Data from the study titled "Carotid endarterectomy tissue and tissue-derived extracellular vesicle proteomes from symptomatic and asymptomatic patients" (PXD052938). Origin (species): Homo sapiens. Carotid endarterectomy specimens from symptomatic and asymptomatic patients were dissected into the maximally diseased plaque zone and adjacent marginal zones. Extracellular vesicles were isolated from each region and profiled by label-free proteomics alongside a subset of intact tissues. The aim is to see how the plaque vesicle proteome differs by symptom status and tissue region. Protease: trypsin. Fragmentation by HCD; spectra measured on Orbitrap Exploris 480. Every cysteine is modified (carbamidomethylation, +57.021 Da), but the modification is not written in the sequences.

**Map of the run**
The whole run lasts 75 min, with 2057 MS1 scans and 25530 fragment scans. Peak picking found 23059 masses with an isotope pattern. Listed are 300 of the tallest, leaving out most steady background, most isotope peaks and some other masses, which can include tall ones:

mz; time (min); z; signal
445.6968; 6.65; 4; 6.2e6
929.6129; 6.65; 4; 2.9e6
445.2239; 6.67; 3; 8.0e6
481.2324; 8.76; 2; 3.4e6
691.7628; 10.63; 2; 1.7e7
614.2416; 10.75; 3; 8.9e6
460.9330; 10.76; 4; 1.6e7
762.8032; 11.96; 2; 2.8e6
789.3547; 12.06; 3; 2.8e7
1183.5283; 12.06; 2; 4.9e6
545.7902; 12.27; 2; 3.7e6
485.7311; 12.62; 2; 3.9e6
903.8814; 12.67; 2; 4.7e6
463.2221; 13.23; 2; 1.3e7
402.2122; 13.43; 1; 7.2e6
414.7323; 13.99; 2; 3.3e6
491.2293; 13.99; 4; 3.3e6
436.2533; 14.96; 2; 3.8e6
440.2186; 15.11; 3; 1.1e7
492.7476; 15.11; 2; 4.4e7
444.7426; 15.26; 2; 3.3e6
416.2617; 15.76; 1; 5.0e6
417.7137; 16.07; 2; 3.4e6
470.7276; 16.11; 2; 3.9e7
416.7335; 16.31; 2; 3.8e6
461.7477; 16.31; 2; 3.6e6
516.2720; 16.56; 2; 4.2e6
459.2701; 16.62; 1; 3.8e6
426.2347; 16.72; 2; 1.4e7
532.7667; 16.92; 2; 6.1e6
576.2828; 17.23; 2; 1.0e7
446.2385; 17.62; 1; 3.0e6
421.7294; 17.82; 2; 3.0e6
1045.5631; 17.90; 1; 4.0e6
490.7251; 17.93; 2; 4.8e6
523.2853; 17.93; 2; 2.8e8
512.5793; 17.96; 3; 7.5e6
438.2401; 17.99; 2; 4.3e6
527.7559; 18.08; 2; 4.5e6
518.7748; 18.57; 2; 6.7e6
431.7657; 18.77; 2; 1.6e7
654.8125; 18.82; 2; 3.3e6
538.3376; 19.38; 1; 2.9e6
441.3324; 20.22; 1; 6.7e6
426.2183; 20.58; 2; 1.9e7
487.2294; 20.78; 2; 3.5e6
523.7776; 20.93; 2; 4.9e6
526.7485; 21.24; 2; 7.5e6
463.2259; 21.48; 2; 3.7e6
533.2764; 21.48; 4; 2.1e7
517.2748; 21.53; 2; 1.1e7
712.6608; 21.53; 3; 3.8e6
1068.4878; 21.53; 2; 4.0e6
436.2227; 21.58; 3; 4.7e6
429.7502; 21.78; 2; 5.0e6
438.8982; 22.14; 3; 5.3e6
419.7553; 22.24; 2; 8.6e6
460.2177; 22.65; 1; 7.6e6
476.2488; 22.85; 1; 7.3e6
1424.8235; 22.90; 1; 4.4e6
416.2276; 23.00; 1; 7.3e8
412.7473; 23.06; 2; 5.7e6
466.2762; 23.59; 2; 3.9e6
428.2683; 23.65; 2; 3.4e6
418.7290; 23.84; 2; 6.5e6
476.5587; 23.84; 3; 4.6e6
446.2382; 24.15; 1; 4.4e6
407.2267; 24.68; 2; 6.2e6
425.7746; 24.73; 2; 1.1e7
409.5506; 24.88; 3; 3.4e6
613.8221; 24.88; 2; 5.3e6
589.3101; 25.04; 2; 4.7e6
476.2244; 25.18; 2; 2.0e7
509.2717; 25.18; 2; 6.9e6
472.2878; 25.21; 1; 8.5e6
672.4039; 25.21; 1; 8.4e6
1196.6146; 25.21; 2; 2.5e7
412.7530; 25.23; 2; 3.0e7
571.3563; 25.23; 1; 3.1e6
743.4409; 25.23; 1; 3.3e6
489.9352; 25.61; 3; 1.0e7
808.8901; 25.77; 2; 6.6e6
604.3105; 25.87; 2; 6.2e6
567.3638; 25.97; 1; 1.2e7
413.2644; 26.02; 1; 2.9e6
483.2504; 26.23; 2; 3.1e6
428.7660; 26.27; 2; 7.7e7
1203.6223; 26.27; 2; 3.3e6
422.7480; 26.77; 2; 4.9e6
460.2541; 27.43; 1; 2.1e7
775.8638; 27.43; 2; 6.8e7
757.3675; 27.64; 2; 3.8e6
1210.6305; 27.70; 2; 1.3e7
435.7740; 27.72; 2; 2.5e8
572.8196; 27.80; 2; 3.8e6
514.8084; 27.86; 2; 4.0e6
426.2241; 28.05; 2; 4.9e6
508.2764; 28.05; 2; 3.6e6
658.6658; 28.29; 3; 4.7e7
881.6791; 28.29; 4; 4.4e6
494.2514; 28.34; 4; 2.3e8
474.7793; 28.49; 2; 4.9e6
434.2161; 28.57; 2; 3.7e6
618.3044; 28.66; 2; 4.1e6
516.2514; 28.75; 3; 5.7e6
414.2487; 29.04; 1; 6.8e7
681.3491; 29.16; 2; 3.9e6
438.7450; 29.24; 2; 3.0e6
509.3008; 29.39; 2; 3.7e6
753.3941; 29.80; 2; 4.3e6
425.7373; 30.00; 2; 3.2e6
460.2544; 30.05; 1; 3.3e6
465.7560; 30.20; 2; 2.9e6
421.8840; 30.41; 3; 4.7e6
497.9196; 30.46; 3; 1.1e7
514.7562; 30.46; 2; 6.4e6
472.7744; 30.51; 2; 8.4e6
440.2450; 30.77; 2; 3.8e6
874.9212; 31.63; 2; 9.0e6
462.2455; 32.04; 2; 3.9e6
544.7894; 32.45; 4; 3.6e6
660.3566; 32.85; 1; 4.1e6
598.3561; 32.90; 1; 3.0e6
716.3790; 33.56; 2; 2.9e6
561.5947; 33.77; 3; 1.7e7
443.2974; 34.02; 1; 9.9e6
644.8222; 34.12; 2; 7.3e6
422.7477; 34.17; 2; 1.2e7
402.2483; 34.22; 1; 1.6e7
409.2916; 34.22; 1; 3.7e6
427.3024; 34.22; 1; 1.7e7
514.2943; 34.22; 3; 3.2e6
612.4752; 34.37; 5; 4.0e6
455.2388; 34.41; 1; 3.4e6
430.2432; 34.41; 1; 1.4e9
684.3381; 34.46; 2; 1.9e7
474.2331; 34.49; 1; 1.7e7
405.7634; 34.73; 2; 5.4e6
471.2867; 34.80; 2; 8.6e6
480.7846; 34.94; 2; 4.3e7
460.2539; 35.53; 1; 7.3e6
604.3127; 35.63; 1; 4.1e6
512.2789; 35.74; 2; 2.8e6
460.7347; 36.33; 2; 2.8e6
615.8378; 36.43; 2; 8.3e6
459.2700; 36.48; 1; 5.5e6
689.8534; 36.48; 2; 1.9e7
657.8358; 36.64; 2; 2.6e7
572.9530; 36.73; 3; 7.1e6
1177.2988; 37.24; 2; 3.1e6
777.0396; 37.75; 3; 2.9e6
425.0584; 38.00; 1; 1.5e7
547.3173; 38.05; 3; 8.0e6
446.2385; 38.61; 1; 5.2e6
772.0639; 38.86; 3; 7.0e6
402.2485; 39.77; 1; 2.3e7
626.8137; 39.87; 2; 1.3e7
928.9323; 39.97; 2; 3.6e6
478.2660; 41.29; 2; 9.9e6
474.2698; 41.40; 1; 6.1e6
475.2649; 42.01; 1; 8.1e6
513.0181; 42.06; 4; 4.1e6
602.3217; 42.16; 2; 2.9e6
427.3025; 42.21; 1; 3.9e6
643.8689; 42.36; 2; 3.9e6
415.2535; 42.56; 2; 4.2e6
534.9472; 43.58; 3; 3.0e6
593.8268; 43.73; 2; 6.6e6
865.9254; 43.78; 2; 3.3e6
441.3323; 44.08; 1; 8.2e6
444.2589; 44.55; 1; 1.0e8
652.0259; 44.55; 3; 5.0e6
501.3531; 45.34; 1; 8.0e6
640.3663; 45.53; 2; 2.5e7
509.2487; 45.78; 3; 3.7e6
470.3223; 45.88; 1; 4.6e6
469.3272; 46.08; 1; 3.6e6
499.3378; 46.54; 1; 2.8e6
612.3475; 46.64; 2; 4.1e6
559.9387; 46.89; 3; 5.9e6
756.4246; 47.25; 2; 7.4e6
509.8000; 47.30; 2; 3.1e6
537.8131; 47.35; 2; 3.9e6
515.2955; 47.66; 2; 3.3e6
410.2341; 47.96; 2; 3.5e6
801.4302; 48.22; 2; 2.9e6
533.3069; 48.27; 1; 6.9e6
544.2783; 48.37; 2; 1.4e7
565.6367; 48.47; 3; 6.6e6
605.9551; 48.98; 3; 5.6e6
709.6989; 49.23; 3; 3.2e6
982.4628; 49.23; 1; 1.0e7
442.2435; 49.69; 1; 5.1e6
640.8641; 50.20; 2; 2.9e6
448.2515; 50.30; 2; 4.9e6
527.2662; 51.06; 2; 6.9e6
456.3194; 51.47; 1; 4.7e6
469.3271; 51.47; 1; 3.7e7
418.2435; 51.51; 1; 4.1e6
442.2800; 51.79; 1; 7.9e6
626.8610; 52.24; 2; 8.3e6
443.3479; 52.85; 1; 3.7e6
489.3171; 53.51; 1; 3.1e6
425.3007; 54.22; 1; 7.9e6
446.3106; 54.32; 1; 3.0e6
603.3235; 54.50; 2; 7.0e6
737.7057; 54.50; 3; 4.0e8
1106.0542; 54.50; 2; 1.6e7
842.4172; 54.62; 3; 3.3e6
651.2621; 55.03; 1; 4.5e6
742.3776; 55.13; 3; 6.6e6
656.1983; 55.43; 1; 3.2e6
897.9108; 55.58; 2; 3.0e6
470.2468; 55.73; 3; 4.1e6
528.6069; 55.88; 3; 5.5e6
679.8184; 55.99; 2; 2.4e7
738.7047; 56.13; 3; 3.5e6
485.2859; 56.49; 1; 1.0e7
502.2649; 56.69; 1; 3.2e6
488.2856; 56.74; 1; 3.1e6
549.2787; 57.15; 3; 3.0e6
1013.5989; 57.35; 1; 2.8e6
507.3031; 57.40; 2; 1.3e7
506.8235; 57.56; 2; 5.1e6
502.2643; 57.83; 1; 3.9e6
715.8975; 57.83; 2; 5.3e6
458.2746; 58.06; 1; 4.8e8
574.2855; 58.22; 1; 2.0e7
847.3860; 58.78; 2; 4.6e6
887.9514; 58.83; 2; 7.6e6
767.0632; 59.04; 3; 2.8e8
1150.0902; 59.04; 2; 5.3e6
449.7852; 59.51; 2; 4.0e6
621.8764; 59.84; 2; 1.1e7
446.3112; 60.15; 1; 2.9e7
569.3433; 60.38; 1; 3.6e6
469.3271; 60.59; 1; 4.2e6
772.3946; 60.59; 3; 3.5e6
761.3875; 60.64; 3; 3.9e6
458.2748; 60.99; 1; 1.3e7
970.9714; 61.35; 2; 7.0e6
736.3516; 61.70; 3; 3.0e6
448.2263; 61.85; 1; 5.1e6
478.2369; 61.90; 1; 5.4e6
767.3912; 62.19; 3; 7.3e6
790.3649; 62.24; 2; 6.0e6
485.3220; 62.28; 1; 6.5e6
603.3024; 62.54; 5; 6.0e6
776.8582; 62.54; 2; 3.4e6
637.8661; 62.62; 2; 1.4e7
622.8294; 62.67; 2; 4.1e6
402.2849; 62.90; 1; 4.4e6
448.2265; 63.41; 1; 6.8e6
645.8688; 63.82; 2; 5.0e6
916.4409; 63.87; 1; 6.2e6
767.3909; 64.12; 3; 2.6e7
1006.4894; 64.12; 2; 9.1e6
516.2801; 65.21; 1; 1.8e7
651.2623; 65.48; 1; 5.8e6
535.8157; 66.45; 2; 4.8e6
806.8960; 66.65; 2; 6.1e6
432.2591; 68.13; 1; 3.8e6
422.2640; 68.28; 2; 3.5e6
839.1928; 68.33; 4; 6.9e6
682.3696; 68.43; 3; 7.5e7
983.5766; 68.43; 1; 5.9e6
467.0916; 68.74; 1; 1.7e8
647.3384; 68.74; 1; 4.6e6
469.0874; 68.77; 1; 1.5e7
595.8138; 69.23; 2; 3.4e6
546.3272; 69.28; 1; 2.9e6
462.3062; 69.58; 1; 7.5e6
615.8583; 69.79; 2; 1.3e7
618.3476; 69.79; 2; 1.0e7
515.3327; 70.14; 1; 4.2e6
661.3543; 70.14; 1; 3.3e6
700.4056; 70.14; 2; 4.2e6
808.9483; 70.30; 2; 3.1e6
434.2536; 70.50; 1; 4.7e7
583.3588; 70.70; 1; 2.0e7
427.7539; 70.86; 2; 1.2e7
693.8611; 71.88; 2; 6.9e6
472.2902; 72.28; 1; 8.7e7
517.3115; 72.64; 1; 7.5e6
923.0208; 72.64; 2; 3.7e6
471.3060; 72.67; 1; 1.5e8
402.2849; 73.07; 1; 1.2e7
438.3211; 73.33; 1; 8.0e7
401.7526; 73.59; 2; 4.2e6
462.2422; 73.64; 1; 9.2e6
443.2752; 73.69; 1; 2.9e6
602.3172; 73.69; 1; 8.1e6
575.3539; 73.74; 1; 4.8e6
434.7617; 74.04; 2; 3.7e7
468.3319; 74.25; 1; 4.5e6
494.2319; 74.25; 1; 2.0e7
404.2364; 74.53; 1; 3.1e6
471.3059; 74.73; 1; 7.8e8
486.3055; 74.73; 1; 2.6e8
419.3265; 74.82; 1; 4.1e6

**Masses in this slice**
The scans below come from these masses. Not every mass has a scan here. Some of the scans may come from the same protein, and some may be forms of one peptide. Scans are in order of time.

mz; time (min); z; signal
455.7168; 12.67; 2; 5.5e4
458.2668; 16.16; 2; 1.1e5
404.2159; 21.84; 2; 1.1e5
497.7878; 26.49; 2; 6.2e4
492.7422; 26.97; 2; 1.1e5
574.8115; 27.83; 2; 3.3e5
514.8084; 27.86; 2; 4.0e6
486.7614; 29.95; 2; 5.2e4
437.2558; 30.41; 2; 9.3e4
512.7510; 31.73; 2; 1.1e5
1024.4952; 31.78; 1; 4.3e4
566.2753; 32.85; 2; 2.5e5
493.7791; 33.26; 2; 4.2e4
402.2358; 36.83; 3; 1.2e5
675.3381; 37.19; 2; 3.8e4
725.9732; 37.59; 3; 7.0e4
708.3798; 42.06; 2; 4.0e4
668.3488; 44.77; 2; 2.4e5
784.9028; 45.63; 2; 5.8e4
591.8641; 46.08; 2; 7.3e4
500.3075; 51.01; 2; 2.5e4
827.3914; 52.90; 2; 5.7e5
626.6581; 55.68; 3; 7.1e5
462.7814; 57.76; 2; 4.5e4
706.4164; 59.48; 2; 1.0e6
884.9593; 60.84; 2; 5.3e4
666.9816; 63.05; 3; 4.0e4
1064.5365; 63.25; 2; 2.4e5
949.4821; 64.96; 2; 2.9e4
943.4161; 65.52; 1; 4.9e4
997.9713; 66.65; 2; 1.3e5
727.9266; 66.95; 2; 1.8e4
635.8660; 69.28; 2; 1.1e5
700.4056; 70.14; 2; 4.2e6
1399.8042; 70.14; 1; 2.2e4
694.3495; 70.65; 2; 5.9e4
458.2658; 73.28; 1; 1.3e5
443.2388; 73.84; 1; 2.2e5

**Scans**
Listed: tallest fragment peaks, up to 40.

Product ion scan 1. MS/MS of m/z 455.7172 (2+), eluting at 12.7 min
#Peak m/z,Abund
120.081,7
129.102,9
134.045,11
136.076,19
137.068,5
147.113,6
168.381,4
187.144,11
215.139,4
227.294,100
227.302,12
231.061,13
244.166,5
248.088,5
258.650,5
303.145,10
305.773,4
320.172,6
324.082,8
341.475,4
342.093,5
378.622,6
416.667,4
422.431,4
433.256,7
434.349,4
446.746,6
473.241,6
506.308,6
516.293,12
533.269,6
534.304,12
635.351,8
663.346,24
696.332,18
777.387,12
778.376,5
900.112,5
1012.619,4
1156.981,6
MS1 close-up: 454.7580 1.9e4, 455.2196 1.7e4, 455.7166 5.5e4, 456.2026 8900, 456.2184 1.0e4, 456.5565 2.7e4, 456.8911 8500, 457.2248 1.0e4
Plausible peptides:
1. YRITEND (prob. 98%)
Peaks accounted for: [(663.35, "b5"), (136.08, "imm Y"), (231.06, "y2-NH3"), (777.39, "b6"), (534.30, "b4"), (516.29, "b4-H2O"), (134.05, "y1"), (303.15, "b2-NH3"), (635.35, "a5"), (433.26, "b3"), (320.17, "b2"), (506.31, "a4"), (258.65, "b4-H2O++"), (248.09, "y2")]

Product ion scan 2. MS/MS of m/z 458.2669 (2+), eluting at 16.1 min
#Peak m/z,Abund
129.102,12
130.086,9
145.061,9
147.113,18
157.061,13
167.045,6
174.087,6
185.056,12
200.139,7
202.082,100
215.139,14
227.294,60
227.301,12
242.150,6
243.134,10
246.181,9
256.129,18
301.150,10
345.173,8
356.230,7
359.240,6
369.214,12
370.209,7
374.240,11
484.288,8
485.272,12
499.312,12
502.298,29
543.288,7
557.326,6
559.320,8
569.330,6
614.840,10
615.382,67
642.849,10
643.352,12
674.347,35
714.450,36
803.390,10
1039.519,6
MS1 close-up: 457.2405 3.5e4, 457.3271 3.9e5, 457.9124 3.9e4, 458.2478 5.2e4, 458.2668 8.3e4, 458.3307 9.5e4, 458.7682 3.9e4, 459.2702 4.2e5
Plausible peptides:
1. SNVLQQVK (prob. 99%)
Peaks accounted for: [(202.08, "b2"), (615.38, "y5"), (714.45, "y6"), (502.30, "y4"), (147.11, "y1"), (185.06, "b2-NH3"), (129.10, "y1-H2O"), (485.27, "y4-NH3"), (374.24, "y3"), (301.15, "b3"), (246.18, "y2"), (130.09, "y1-NH3"), (484.29, "y4-H2O"), (356.23, "y3-H2O"), (370.21, "internal-LQQ"), (242.15, "internal-LQ"), (174.09, "a2")]

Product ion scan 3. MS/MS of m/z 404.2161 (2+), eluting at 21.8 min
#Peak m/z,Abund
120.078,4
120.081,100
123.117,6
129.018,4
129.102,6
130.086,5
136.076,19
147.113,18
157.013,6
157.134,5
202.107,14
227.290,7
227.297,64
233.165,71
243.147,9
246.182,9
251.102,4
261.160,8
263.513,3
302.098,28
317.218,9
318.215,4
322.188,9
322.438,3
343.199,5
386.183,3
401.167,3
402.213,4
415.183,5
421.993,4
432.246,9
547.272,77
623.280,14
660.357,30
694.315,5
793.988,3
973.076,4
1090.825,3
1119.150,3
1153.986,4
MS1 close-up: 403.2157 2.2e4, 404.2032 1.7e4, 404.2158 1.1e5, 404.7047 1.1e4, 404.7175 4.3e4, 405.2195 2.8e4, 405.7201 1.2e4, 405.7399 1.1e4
Plausible peptides:
1. FIDDAVK (prob. 99%)
Peaks accounted for: [(120.08, "imm F"), (547.27, "y5"), (233.17, "a2"), (660.36, "y6"), (302.10, "internal-DDA"), (147.11, "y1"), (243.15, "b2-H2O"), (317.22, "y3"), (246.18, "y2"), (432.25, "y4"), (261.16, "b2"), (129.10, "y1-H2O"), (130.09, "y1-NH3"), (415.18, "internal-IDDA"), (401.17, "internal-DDAV")]

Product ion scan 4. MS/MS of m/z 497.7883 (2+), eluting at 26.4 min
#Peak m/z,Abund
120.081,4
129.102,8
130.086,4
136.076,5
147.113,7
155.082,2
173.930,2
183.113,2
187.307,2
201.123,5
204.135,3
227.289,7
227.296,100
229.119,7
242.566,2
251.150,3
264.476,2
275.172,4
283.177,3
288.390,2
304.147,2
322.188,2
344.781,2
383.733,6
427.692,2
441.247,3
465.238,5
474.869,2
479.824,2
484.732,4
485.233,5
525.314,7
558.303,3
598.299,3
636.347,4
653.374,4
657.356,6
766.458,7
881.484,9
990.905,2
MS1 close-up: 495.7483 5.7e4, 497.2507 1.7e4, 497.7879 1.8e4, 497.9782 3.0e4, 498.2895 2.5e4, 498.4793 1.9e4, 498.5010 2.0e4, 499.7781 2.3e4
Plausible peptides:
1. IDIQHLAGK (prob. 99%)
Peaks accounted for: [(881.48, "y8"), (129.10, "y1-H2O"), (147.11, "y1"), (766.46, "y7"), (525.31, "y5"), (229.12, "b2"), (383.73, "y7++"), (201.12, "a2"), (275.17, "y3"), (653.37, "y6"), (636.35, "y6-NH3"), (130.09, "y1-NH3"), (204.14, "y2"), (441.25, "y8++"), (322.19, "internal-HLA")]

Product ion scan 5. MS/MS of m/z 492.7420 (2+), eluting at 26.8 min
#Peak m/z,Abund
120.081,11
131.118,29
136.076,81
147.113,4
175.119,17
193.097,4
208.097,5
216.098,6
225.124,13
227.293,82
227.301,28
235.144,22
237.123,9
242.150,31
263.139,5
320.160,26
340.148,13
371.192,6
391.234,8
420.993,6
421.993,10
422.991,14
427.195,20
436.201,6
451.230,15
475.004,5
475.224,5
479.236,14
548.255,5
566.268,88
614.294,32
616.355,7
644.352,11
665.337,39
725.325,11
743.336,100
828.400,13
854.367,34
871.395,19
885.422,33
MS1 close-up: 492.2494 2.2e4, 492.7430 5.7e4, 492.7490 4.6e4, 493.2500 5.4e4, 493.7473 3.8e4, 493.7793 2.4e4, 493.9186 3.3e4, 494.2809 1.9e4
Plausible peptides:
1. LQEYFER (prob. 99%)
Peaks accounted for: [(743.34, "y5"), (136.08, "imm Y"), (854.37, "y6-NH3"), (614.29, "y4"), (242.15, "b2"), (427.20, "y6-H2O++"), (871.40, "y6"), (175.12, "y1"), (451.23, "y3"), (225.12, "b2-NH3"), (120.08, "imm F"), (725.33, "y5-H2O"), (371.19, "b3"), (436.20, "y6++")]

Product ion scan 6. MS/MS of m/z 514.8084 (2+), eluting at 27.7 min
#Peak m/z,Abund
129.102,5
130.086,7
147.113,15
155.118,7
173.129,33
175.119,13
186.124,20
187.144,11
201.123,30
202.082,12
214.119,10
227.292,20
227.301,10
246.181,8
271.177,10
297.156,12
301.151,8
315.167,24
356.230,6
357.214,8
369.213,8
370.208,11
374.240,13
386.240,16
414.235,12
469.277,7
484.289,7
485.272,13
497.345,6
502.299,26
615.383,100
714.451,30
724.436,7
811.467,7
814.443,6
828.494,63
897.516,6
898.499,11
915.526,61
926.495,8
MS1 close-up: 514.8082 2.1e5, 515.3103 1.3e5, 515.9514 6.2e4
Relative to scan 2, this peptide measures about 113.08 Da heavier. Recurring here: scan 2's y1, y2, y3, y4, y5 and y6. Moved by the same mass: scan 2's b2 to 315.17 (b3 here), b3 to 414.24 (b4 here).
Plausible peptides:
1. LSNVLQQVK (prob. 99%)
Peaks accounted for: [(615.38, "y5"), (828.49, "y7"), (915.53, "y8"), (173.13, "a2"), (201.12, "b2"), (714.45, "y6"), (502.30, "y4"), (315.17, "b3"), (186.12, "internal-NV-CO"), (386.24, "a4"), (147.11, "y1"), (374.24, "y3"), (485.27, "y4-NH3"), (297.16, "b3-H2O"), (414.24, "b4"), (202.08, "internal-SN"), (898.50, "y8-NH3"), (370.21, "internal-LQQ"), (214.12, "internal-NV"), (357.21, "y3-NH3"), (246.18, "y2"), (301.15, "internal-SNV"), (484.29, "y4-H2O"), (811.47, "y7-NH3"), (469.28, "internal-VLQQ"), (130.09, "y1-NH3"), (356.23, "y3-H2O"), (897.52, "y8-H2O"), (129.10, "y1-H2O")]

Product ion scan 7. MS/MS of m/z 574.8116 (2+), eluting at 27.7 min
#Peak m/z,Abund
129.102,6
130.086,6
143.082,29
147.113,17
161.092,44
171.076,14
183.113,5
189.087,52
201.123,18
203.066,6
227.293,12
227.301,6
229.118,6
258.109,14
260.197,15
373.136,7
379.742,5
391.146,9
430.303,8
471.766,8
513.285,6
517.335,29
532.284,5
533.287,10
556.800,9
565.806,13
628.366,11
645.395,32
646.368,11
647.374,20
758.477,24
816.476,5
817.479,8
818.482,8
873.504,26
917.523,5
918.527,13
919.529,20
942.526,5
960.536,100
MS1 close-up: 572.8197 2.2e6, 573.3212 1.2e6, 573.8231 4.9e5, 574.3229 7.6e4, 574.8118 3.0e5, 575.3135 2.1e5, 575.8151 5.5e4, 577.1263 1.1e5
Plausible peptides:
1. STSDLQSGIIK (prob. 99%)
Peaks accounted for: [(960.54, "y9"), (189.09, "b2"), (161.09, "a2"), (645.40, "y6"), (517.34, "y5"), (873.50, "y8"), (758.48, "y7"), (201.12, "internal-DL-CO"), (147.11, "y1"), (260.20, "y2"), (171.08, "b2-H2O"), (258.11, "b3-H2O"), (565.81, "precursor-H2O++"), (628.37, "y6-NH3"), (391.15, "b4"), (471.77, "y9-H2O++"), (430.30, "y4"), (373.14, "b4-H2O"), (130.09, "y1-NH3"), (229.12, "internal-DL"), (203.07, "internal-SD"), (129.10, "y1-H2O"), (379.74, "y7++"), (942.53, "y9-H2O")]

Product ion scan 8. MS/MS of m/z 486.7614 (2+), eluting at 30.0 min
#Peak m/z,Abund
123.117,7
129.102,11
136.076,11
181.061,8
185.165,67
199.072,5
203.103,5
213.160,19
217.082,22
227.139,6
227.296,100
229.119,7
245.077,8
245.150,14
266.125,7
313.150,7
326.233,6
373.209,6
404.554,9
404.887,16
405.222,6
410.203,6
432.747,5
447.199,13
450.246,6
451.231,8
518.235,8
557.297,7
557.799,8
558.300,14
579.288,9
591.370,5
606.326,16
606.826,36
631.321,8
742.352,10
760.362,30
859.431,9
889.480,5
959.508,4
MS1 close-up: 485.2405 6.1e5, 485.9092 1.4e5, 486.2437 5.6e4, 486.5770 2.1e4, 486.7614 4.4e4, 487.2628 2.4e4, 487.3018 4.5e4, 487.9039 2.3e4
Plausible peptides:
1. LVELAHQY (prob. 99%)
Peaks accounted for: [(185.17, "a2"), (760.36, "y6"), (213.16, "b2"), (447.20, "y3"), (136.08, "imm Y"), (742.35, "y6-H2O"), (859.43, "y7"), (518.24, "y4"), (631.32, "y5"), (451.23, "internal-ELAH"), (450.25, "internal-LAHQ")]

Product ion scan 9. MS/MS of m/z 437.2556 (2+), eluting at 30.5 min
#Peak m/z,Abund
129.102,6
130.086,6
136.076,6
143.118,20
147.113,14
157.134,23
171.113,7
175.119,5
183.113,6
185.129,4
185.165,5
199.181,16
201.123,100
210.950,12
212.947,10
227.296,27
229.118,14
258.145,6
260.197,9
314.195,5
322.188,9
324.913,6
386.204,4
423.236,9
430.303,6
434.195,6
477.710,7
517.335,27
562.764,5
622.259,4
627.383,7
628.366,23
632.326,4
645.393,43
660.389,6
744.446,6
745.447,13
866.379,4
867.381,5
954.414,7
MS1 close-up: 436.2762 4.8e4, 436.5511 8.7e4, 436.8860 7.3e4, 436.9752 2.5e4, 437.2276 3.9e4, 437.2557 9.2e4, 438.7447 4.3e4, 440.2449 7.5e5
Against scan 7, this peptide measures about 275.11 Da lighter. Recurring here: scan 7's y1, y2, y4, y5 and y6.
Plausible peptides:
1. DLQSGIIK (prob. 99%)
Peaks accounted for: [(201.12, "a2"), (645.39, "y6"), (517.34, "y5"), (628.37, "y6-NH3"), (143.12, "internal-GI-CO"), (229.12, "b2"), (147.11, "y1"), (260.20, "y2"), (171.11, "internal-GI"), (627.38, "y6-H2O"), (258.15, "internal-SGI"), (130.09, "y1-NH3"), (430.30, "y4"), (129.10, "y1-H2O"), (314.20, "y6-H2O++"), (386.20, "internal-LQSG")]

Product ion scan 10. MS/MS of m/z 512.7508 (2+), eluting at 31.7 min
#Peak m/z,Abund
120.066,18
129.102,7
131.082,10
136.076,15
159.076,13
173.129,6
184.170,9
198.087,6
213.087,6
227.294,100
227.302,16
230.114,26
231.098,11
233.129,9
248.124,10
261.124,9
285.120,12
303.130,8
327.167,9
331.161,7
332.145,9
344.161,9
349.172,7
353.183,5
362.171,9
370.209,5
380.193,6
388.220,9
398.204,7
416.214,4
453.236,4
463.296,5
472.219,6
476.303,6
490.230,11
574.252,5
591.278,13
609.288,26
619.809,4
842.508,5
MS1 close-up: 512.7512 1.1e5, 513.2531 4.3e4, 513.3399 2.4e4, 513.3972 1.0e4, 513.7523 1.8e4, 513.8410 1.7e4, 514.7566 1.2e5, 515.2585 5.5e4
Plausible peptides:
1. ASGSLPYTQT (prob. 99%)
Peaks accounted for: [(230.11, "y2-H2O"), (609.29, "y5"), (120.07, "y1"), (136.08, "imm Y"), (159.08, "b2"), (591.28, "y5-H2O"), (285.12, "b4-H2O"), (490.23, "internal-PYTQ"), (231.10, "y2-NH3"), (131.08, "a2"), (248.12, "y2"), (261.12, "internal-PY"), (332.15, "y3-NH3"), (233.13, "internal-PY-CO"), (344.16, "internal-PYT-H2O"), (388.22, "a5"), (362.17, "internal-PYT"), (303.13, "b4"), (398.20, "b5-H2O"), (349.17, "y3"), (331.16, "y3-H2O"), (198.09, "b3-H2O"), (416.21, "b5")]

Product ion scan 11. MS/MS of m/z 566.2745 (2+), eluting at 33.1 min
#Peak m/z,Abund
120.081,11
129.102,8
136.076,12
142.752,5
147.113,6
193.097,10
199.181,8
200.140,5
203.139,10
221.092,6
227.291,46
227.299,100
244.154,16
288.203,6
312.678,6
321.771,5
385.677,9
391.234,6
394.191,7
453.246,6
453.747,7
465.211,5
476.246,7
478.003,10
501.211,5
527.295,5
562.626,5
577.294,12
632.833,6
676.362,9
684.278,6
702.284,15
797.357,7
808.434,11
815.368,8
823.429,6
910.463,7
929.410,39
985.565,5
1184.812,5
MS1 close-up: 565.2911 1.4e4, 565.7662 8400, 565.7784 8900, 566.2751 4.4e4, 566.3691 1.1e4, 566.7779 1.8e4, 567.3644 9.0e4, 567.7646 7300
Plausible peptides:
1. FDHTNSLNIA (prob. 80%)
2. something else (prob. 20%)
Peaks accounted for: [(929.41, "b8"), (702.28, "b6"), (120.08, "imm F"), (203.14, "y2"), (815.37, "b7"), (797.36, "b7-H2O"), (684.28, "b6-H2O"), (465.21, "b8++"), (501.21, "b4")]

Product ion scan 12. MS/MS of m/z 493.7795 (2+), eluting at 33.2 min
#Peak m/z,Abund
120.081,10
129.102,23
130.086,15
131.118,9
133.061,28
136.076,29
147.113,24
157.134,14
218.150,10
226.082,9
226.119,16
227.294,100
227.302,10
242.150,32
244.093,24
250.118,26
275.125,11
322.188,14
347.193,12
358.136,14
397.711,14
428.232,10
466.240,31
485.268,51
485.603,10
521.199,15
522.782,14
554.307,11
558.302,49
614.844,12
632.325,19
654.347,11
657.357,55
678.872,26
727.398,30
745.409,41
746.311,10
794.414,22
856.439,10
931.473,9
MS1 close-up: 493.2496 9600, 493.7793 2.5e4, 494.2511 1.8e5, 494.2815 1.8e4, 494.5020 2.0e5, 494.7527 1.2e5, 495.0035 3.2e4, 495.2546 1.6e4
Plausible peptides:
1. IQIALDDAK (prob. 99%)
Peaks accounted for: [(485.27, "precursor-NH3++"), (745.41, "y7"), (242.15, "b2"), (727.40, "y7-H2O"), (147.11, "y1"), (129.10, "y1-H2O"), (632.33, "y6"), (130.09, "y1-NH3"), (856.44, "y8-NH3"), (428.23, "y8-H2O++"), (218.15, "y2")]

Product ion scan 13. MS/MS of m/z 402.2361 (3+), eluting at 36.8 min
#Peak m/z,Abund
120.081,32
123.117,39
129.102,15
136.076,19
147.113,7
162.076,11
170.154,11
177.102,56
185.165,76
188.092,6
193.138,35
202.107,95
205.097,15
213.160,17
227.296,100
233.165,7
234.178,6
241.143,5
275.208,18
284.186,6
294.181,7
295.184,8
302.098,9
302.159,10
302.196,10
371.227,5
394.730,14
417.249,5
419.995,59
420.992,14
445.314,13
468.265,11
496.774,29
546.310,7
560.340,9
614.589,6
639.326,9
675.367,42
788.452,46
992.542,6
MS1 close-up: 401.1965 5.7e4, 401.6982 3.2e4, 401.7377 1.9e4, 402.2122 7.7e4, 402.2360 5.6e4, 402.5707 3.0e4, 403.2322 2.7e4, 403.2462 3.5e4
Plausible peptides:
1. LVGFIDDAVKK (prob. 99%)
Peaks accounted for: [(185.17, "a2"), (788.45, "y7"), (675.37, "y6"), (120.08, "imm F"), (496.77, "y9++"), (275.21, "y2"), (213.16, "b2"), (129.10, "y1-H2O"), (394.73, "y7++"), (445.31, "y4"), (468.27, "y8++"), (302.10, "internal-DDA"), (560.34, "y5"), (147.11, "y1"), (546.31, "y10++"), (992.54, "y9"), (417.25, "b4")]

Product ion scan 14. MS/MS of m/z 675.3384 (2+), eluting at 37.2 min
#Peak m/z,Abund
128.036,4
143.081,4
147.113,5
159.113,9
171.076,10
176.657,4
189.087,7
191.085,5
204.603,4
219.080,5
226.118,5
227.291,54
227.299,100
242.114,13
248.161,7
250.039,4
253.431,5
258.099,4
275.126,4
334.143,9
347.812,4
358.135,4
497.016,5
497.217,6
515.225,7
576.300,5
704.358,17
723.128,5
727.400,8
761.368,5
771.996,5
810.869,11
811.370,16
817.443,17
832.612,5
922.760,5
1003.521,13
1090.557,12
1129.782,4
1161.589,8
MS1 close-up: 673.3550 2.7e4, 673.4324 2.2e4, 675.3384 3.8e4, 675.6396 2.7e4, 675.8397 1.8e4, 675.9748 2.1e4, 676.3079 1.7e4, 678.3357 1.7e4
Plausible peptides:
1. STASWIQNVDTK (prob. 99%)
Peaks accounted for: [(704.36, "y6"), (817.44, "y7"), (242.11, "b3-H2O"), (1003.52, "y8"), (1090.56, "y9"), (171.08, "b2-H2O"), (1161.59, "y10"), (189.09, "b2"), (515.23, "b5-H2O"), (248.16, "y2"), (576.30, "y5"), (147.11, "y1")]

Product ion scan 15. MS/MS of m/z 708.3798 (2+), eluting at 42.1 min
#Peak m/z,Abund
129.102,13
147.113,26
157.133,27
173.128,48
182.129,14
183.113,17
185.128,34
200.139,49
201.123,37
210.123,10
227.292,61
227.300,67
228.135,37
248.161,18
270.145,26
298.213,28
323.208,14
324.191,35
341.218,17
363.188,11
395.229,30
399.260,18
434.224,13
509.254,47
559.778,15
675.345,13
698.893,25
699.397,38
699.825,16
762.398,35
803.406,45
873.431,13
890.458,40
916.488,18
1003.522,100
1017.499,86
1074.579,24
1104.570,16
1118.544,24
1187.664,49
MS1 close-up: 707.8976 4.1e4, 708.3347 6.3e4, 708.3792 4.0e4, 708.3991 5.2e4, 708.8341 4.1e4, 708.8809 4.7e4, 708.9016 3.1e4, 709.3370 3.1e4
Plausible peptides:
1. ALLTPAEQTGTWK (prob. 75%)
2. something else (prob. 25%)
Peaks accounted for: [(1017.50, "y9"), (509.25, "y9++"), (185.13, "b2"), (298.21, "b3"), (157.13, "a2"), (270.15, "internal-TPA"), (147.11, "y1"), (1118.54, "y10"), (399.26, "b4"), (559.78, "y10++"), (129.10, "y1-H2O")]

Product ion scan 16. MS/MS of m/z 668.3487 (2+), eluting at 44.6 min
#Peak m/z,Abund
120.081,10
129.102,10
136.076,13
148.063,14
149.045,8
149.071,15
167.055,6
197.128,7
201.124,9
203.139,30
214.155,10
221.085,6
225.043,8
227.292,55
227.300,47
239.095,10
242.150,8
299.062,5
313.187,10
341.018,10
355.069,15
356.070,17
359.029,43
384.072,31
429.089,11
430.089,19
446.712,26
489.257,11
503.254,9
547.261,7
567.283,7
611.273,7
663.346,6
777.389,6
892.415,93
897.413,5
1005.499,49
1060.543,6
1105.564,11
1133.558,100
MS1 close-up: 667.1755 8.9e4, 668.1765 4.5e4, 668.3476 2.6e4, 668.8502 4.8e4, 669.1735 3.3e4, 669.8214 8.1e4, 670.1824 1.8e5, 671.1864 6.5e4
Plausible peptides:
1. YRITENDIQIA (prob. 99%)
Peaks accounted for: [(1133.56, "b9"), (892.42, "b7"), (1005.50, "b8"), (203.14, "y2"), (446.71, "b7++"), (136.08, "imm Y"), (1105.56, "a9"), (313.19, "y3-H2O"), (214.16, "internal-IQ-CO"), (503.25, "b8++"), (242.15, "internal-IQ"), (567.28, "b9++"), (663.35, "b5"), (777.39, "b6")]

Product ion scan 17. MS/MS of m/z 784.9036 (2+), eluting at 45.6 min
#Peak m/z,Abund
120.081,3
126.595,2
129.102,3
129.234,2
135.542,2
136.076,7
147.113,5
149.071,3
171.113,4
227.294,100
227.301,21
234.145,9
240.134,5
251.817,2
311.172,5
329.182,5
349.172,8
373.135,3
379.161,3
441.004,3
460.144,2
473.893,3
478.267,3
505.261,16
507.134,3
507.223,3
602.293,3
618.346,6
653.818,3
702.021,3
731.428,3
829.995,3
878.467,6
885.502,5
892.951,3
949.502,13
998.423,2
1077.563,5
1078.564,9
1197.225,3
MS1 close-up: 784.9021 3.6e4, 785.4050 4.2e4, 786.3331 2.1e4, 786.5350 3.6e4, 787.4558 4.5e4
Plausible peptides:
1. LGSAYQAM(+15.99)ILGVDSK (prob. 99%)
Peaks accounted for: [(505.26, "y5"), (949.50, "y9"), (234.15, "y2"), (349.17, "y3"), (136.08, "imm Y"), (618.35, "y6"), (878.47, "y8"), (1077.56, "y10"), (240.13, "b3-H2O"), (311.17, "b4-H2O"), (885.50, "y9-CH4SO"), (329.18, "b4"), (147.11, "y1"), (171.11, "b2"), (129.10, "y1-H2O"), (731.43, "y7"), (602.29, "b6-H2O"), (379.16, "internal-GSAY")]

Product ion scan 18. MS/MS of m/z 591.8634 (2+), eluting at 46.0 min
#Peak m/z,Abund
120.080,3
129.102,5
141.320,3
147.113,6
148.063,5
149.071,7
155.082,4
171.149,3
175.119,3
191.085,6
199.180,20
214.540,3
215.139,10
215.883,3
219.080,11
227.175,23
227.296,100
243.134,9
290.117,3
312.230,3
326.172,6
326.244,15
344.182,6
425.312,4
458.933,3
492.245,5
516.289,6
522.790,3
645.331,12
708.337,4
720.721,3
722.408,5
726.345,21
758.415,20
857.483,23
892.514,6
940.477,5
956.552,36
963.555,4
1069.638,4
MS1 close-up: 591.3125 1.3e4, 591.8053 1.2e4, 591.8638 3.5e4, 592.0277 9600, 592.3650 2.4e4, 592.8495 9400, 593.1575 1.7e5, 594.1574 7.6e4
Plausible peptides:
1. IIVVLENVQR (prob. 99%)
Peaks accounted for: [(956.55, "y8"), (857.48, "y7"), (227.18, "b2"), (199.18, "a2"), (758.42, "y6"), (326.24, "b3"), (645.33, "y5"), (516.29, "y4"), (425.31, "b4"), (1069.64, "y9"), (175.12, "y1"), (312.23, "internal-IVV")]

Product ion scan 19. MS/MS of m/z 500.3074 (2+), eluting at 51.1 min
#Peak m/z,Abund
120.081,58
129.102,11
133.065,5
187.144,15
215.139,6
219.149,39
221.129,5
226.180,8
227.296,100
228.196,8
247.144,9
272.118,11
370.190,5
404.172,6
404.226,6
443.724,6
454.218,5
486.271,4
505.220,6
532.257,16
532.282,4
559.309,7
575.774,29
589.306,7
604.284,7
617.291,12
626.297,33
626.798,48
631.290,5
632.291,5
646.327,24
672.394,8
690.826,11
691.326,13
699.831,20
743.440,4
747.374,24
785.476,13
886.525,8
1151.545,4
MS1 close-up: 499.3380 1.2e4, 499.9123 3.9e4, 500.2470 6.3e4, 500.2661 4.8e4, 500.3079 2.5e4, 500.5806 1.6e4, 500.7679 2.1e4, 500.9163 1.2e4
Plausible peptides:
1. LTLLDSPIK (prob. 85%)
2. something else (prob. 15%)
Peaks accounted for: [(187.14, "a2"), (785.48, "y7"), (129.10, "y1-H2O"), (886.53, "y8"), (672.39, "y6"), (559.31, "y5"), (215.14, "b2")]

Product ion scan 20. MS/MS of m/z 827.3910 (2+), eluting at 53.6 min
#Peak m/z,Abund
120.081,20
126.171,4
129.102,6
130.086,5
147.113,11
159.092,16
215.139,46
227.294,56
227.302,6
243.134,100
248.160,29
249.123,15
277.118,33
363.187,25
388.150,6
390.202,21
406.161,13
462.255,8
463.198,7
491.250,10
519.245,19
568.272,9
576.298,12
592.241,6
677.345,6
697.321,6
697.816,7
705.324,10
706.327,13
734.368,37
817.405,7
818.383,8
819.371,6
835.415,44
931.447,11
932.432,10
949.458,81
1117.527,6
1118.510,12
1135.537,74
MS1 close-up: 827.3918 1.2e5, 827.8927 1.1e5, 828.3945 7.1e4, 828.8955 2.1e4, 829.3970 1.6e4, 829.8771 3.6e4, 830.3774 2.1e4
Plausible peptides:
1. IEFEWNTGTNVDTK (prob. 99%)
Peaks accounted for: [(243.13, "b2"), (949.46, "y9"), (1135.54, "y10"), (215.14, "a2"), (835.42, "y8"), (734.37, "y7"), (277.12, "internal-EF"), (248.16, "y2"), (363.19, "y3"), (390.20, "b3"), (120.08, "imm F"), (519.25, "b4"), (159.09, "imm W"), (249.12, "internal-EF-CO"), (406.16, "internal-EFE"), (706.33, "y12++"), (576.30, "y5"), (1118.51, "y10-NH3"), (931.45, "y9-H2O"), (147.11, "y1"), (491.25, "a4"), (932.43, "y9-NH3"), (705.32, "b5"), (568.27, "y10++"), (462.26, "y4"), (818.38, "precursor-H2O++"), (463.20, "internal-FEW"), (697.82, "y12-NH3++"), (817.41, "y8-H2O"), (819.37, "b6"), (1117.53, "y10-H2O"), (592.24, "internal-EFEW"), (677.35, "y6"), (129.10, "y1-H2O"), (388.15, "internal-EFE-H2O"), (697.32, "y12-H2O++"), (130.09, "y1-NH3")]

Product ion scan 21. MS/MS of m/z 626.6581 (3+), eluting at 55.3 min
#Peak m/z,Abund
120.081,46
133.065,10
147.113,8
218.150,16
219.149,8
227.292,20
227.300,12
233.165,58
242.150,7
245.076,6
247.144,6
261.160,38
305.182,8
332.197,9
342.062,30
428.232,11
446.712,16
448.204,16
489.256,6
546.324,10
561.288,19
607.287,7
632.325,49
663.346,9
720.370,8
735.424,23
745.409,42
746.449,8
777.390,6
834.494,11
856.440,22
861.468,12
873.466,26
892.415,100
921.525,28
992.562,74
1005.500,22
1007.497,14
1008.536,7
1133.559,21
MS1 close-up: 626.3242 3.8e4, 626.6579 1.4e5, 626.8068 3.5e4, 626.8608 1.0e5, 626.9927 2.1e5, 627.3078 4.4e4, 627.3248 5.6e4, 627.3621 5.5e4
Compared with scan 16, the neutral mass is about 542.27 Da heavier. Shared peaks include scan 16's b5, b6, b7, b7++, b8 and b9. Shifted by that mass: that scan's y2 to 745.41 (y7 here).
Plausible peptides:
1. YRITENDIQIALDDAK (prob. 99%)
Peaks accounted for: [(892.42, "b7"), (632.33, "y6"), (745.41, "y7"), (873.47, "y8"), (1005.50, "b8"), (856.44, "y8-NH3"), (1133.56, "b9"), (561.29, "y5"), (446.71, "b7++"), (218.15, "y2"), (448.20, "y4"), (428.23, "y8-H2O++"), (663.35, "b5"), (147.11, "y1"), (242.15, "internal-IQ"), (777.39, "b6")]
Apparently also in the isolation window: FLASVSTVLTSK (2+, m/z 626.86): b2 261.16, b3 332.20, y7 735.42, y8 834.49, y9 921.53, y10 992.56

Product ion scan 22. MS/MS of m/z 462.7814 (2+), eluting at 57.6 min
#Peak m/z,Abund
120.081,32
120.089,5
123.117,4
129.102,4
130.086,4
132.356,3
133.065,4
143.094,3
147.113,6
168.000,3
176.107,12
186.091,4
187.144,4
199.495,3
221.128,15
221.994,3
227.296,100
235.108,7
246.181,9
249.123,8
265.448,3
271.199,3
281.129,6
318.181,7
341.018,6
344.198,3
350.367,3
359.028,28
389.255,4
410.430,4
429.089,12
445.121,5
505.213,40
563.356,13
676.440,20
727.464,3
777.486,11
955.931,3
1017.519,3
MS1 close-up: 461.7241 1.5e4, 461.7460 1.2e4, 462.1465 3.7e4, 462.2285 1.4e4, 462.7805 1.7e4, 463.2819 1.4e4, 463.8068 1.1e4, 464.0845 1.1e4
Plausible peptides:
1. FTIVAFVK (prob. 99%)
Peaks accounted for: [(120.08, "imm F"), (676.44, "y6"), (221.13, "a2"), (563.36, "y5"), (777.49, "y7"), (246.18, "y2"), (249.12, "b2"), (318.18, "internal-VAF"), (147.11, "y1"), (129.10, "y1-H2O"), (130.09, "y1-NH3"), (344.20, "b3-H2O")]

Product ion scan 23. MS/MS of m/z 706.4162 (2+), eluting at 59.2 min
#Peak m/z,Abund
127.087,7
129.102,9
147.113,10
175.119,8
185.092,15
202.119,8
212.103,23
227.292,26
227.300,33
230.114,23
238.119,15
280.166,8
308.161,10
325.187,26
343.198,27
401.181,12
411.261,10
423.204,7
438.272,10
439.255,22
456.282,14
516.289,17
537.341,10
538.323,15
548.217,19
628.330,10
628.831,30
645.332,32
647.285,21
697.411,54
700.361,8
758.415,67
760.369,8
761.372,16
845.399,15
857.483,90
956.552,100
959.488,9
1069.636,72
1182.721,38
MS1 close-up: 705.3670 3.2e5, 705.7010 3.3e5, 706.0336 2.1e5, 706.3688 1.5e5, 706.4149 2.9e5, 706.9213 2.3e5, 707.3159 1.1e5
Compared with scan 18, this peptide measures about 229.11 Da heavier. Recurring here: that scan's y1, y4, y5, y6, y7, y8 and y9. Shifted by that mass: scan 18's b2 to 456.28 (b4 here).
Plausible peptides:
1. QTIIVVLENVQR (prob. 99%)
Peaks accounted for: [(956.55, "y8"), (857.48, "y7"), (1069.64, "y9"), (758.42, "y6"), (697.41, "precursor-H2O++"), (1182.72, "y10"), (645.33, "y5"), (343.20, "b3"), (325.19, "b3-H2O"), (230.11, "b2"), (212.10, "b2-H2O"), (439.26, "b4-NH3"), (516.29, "y4"), (538.32, "b5-NH3"), (456.28, "b4"), (438.27, "b4-H2O"), (537.34, "b5-H2O"), (202.12, "a2"), (175.12, "y1")]

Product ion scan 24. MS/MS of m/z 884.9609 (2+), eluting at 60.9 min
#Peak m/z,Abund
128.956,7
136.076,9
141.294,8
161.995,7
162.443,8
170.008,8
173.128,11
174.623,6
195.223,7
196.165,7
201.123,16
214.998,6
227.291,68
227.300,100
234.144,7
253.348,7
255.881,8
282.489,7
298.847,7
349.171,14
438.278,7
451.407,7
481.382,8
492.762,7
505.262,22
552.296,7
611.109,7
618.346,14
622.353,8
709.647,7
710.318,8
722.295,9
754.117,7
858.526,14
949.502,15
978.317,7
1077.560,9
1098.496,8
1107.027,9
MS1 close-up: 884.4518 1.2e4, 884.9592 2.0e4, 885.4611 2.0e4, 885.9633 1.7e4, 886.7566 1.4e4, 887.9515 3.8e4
Against scan 17, the neutral mass is about 200.11 Da heavier. Shared peaks include scan 17's y2, y3, y5, y6, y9 and y10.
Plausible peptides:
1. LSLGSAYQAM(+15.99)ILGVDSK (prob. 90%)
Peaks accounted for: [(505.26, "y5"), (201.12, "b2"), (949.50, "y9"), (349.17, "y3"), (618.35, "y6"), (173.13, "a2"), (1077.56, "y10"), (136.08, "imm Y"), (234.14, "y2")]

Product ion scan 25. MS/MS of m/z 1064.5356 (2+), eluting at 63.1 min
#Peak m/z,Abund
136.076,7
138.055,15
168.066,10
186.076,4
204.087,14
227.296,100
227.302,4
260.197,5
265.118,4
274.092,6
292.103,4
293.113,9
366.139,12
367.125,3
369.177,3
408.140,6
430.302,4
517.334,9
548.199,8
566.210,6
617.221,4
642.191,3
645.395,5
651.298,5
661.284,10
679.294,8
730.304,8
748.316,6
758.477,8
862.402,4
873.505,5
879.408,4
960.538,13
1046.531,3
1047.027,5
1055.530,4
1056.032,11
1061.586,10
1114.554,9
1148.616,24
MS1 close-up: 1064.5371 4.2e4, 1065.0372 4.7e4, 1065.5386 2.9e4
Against scan 7, the neutral mass is about 979.45 Da heavier. The peaks in common include scan 7's y2, y4, y5, y6, y7, y8 and y9.
Plausible peptides:
1. YEDGTLSLTSTSDLQSGIIK (prob. 99%)
Peaks accounted for: [(1148.62, "y11"), (960.54, "y9"), (1056.03, "precursor-NH3++"), (661.28, "b6-H2O"), (1061.59, "y10"), (517.33, "y5"), (293.11, "b2"), (679.29, "b6"), (548.20, "b5-H2O"), (758.48, "y7"), (136.08, "imm Y"), (748.32, "b7-H2O"), (408.14, "b3"), (566.21, "b5"), (260.20, "y2"), (651.30, "a6"), (873.51, "y8"), (645.40, "y6"), (265.12, "a2"), (1055.53, "precursor-H2O++"), (430.30, "y4"), (879.41, "b8")]

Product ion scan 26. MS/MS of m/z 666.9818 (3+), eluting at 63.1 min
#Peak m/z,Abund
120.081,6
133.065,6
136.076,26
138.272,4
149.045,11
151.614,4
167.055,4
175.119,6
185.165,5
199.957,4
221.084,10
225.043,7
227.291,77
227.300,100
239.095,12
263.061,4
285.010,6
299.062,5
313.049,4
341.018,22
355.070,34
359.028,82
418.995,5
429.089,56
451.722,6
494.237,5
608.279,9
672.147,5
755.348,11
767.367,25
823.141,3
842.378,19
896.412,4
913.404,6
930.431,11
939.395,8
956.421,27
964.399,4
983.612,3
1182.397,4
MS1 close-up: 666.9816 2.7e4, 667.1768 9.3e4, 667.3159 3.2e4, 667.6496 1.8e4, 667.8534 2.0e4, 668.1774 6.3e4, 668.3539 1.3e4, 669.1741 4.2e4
Plausible peptides:
1. LPQQANDYLNSFNW(+3.99)ER (prob. 90%)
Peaks accounted for: [(956.42, "y7"), (136.08, "imm Y"), (767.37, "b7"), (842.38, "y6"), (755.35, "y5"), (930.43, "b8"), (608.28, "y4"), (939.40, "y7-NH3"), (913.40, "b8-NH3"), (120.08, "imm F"), (175.12, "y1"), (494.24, "y3")]

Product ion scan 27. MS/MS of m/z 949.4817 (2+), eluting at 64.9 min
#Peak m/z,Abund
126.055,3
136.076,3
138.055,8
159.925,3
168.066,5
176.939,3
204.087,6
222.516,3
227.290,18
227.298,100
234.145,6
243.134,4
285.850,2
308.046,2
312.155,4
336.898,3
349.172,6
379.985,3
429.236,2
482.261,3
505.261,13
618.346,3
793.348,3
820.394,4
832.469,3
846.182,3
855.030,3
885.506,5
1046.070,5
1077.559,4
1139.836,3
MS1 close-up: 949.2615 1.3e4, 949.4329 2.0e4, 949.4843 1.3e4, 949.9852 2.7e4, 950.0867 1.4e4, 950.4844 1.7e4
Compared with scan 24, the neutral mass is about 129.04 Da heavier. The peaks in common include that scan's y2, y3, y5, y6 and y10.
Plausible peptides:
1. ELSLGSAYQAM(+15.99)ILGVDSK (prob. 90%)
Peaks accounted for: [(505.26, "y5"), (349.17, "y3"), (234.15, "y2"), (885.51, "y9-CH4SO"), (312.16, "b3-H2O"), (1077.56, "y10"), (243.13, "b2"), (482.26, "b5-H2O"), (136.08, "imm Y"), (618.35, "y6")]

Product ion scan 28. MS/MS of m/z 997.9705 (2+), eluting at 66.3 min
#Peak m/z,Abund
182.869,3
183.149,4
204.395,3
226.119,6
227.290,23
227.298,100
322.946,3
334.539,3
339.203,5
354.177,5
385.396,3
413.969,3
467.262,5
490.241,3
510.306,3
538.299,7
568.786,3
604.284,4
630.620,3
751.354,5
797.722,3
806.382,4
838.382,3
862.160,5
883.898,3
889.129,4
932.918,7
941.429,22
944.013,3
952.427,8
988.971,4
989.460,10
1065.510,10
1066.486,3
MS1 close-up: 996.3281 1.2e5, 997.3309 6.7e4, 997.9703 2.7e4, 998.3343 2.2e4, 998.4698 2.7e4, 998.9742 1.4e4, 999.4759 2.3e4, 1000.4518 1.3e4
Against scan 26, the neutral mass is about 4.00 Da lighter. Shifted by that mass: scan 26's y3 to 490.24, y4 to 604.28, y5 to 751.35, y6 to 838.38, y7 to 952.43.
Plausible peptides:
1. LPQQANDYLNSFNWER (prob. 99%)
Peaks accounted for: [(941.43, "y15++"), (989.46, "precursor-NH3++"), (1065.51, "y8"), (952.43, "y7"), (538.30, "b5"), (932.92, "y15-NH3++"), (339.20, "b3"), (467.26, "b4"), (354.18, "internal-PQQ"), (751.35, "y5"), (988.97, "precursor-H2O++"), (604.28, "y4"), (183.15, "a2"), (883.90, "y14-H2O++"), (510.31, "a5"), (838.38, "y6"), (490.24, "y3")]

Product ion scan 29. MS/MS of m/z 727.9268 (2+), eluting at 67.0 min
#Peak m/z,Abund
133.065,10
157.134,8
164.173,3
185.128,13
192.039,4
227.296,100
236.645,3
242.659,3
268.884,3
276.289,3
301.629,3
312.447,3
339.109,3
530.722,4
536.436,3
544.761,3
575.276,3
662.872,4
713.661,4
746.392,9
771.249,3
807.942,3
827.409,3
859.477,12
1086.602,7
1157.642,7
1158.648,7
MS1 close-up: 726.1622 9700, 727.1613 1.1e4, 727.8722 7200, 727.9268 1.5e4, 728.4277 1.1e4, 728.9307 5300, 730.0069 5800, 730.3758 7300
Plausible peptides:
1. IAIANIIDEIIEK (prob. 90%)
Peaks accounted for: [(185.13, "b2"), (859.48, "y7"), (746.39, "y6"), (157.13, "a2"), (1086.60, "y9"), (1158.65, "y10 isotope"), (1157.64, "y10"), (662.87, "y12-NH3++")]

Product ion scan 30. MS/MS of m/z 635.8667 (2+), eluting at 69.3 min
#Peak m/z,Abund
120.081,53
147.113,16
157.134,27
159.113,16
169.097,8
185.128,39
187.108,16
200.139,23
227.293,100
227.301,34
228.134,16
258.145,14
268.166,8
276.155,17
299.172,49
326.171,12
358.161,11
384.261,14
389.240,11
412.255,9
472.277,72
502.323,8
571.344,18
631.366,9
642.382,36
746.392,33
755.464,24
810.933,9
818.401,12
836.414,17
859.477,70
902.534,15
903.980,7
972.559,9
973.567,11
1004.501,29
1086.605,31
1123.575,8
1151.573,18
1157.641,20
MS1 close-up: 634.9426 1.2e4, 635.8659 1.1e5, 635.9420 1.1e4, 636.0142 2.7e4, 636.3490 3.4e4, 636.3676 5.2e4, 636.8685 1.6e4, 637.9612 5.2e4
Relative to scan 29, the neutral mass is about 184.12 Da lighter. The peaks in common include scan 29's b2, y6, y7, y9 and y10.
Plausible peptides:
1. IANIIDEIIEK (prob. 99%)
Peaks accounted for: [(859.48, "y7"), (299.17, "b3"), (185.13, "b2"), (746.39, "y6"), (1086.61, "y9"), (157.13, "a2"), (1157.64, "y10"), (276.16, "y2"), (147.11, "y1"), (258.15, "y2-H2O"), (384.26, "a4"), (389.24, "y3"), (358.16, "internal-IDE"), (973.57, "y8 isotope"), (972.56, "y8"), (412.26, "b4"), (631.37, "y5"), (502.32, "y4")]

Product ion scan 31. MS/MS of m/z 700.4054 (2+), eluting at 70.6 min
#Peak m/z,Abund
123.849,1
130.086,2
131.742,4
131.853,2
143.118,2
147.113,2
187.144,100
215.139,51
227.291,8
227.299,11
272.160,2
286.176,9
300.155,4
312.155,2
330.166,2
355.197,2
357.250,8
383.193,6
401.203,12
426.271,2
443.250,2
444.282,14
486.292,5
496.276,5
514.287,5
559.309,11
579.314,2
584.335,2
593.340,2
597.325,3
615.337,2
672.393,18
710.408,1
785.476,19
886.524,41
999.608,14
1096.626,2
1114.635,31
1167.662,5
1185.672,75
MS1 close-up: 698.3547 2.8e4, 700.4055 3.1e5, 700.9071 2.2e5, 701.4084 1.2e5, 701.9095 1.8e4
Compared with scan 19, the neutral mass is about 400.20 Da heavier. The peaks in common include that scan's y5, y6, y7 and y8. Moved by the same mass: that scan's b2 to 615.34 (b6 here).
Plausible peptides:
1. TLADLTLLDSPIK (prob. 99%)
Peaks accounted for: [(187.14, "a2"), (1185.67, "y11"), (215.14, "b2"), (886.52, "y8"), (1114.64, "y10"), (785.48, "y7"), (672.39, "y6"), (999.61, "y9"), (444.28, "y4"), (401.20, "b4"), (559.31, "y5"), (286.18, "b3"), (357.25, "y3"), (383.19, "b4-H2O"), (496.28, "b5-H2O"), (514.29, "b5"), (1167.66, "y11-H2O"), (486.29, "a5"), (300.16, "internal-LAD"), (597.33, "b6-H2O"), (147.11, "y1"), (312.16, "internal-DLT-H2O"), (584.34, "y11-H2O++"), (593.34, "y11++"), (443.25, "internal-DLTL"), (1096.63, "y10-H2O"), (130.09, "y1-NH3"), (330.17, "internal-DLT"), (615.34, "b6"), (426.27, "y4-H2O"), (710.41, "b7-H2O")]

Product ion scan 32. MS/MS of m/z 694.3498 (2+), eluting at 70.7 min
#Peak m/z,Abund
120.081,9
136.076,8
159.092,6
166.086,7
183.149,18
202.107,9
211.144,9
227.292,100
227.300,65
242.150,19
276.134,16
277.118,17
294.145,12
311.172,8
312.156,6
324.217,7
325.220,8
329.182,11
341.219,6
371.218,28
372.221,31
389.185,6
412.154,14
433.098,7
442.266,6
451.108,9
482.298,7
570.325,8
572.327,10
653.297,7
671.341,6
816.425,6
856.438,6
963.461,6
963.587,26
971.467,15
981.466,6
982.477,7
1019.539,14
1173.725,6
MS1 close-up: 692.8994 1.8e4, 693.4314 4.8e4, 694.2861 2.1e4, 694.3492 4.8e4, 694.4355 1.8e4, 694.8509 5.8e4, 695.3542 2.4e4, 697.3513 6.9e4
Plausible peptides:
1. LSQLQTYM(+15.99)IQF (prob. 99%)
Peaks accounted for: [(277.12, "y2-NH3"), (276.13, "y2-H2O"), (294.15, "y2"), (329.18, "b3"), (120.08, "imm F"), (570.33, "b5"), (311.17, "b3-H2O"), (136.08, "imm Y"), (982.48, "b8 isotope"), (166.09, "y1"), (963.46, "b8-H2O"), (312.16, "b3-NH3"), (442.27, "b4"), (981.47, "b8"), (816.43, "b7-H2O")]

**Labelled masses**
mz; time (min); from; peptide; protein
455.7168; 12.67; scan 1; YRITEND; APOB
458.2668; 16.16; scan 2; SNVLQQVK; APOB
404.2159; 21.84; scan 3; FIDDAVK; APOB
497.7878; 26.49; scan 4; IDIQHLAGK; APOB
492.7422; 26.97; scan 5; LQEYFER; APOB
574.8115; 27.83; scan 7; STSDLQSGIIK; APOB
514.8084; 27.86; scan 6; LSNVLQQVK; APOB
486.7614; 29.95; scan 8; LVELAHQY; APOB
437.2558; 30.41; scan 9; DLQSGIIK; APOB
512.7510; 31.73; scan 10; ASGSLPYTQT; APOB
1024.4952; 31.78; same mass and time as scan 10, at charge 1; ASGSLPYTQT; APOB
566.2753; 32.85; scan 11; FDHTNSLNIA (uncertain); APOB, if the peptide is right
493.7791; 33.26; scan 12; IQIALDDAK; APOB
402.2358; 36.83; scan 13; LVGFIDDAVKK; APOB
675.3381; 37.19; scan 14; STASWIQNVDTK; APOB
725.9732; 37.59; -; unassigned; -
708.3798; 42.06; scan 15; ALLTPAEQTGTWK (uncertain); APOB, if the peptide is right
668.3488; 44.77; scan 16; YRITENDIQIA; APOB
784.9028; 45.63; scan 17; LGSAYQAM(+15.99)ILGVDSK; APOB
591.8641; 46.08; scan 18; IIVVLENVQR; APOB
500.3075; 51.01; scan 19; LTLLDSPIK; APOB
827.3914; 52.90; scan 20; IEFEWNTGTNVDTK; APOB
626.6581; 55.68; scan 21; YRITENDIQIALDDAK; APOB
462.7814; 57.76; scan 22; FTIVAFVK; APOB
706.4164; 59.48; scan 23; QTIIVVLENVQR; APOB
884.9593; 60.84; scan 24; LSLGSAYQAM(+15.99)ILGVDSK; APOB
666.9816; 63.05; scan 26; LPQQANDYLNSFNW(+3.99)ER; APOB
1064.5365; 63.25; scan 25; YEDGTLSLTSTSDLQSGIIK; APOB
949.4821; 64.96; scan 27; ELSLGSAYQAM(+15.99)ILGVDSK; APOB
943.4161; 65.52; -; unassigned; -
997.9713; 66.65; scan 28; LPQQANDYLNSFNWER; APOB
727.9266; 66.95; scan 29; IAIANIIDEIIEK; APOB
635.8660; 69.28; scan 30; IANIIDEIIEK; APOB
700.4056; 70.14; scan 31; TLADLTLLDSPIK; APOB
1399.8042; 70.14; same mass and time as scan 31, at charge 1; TLADLTLLDSPIK; APOB
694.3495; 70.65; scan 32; LSQLQTYM(+15.99)IQF; APOB
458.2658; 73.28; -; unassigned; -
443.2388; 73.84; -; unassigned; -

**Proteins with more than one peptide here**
- Scans 1, 2, 3, 4, 5, 6, 7, 8, 9, 10, 12, 13, 14, 16, 17, 18, 19, 20, 21, 22, 23, 24, 25, 26, 27, 28, 29, 30, 31 and 32: 29 peptides of Apolipoprotein B-100 (APOB, P04114). These scans cover residues 1174-1187, 1241-1250, 1537-1556, 1707-1724, 2013-2025, 2052-2059, 2077-2083, 2086-2097, 2118-2133, 2149-2164, 2171-2181, 2196-2208, 2244-2255, 2276-2284, 2361-2368, 2377-2385 and 2393-2403 of its 4563 residues. Scans 11 and 15 may belong here too.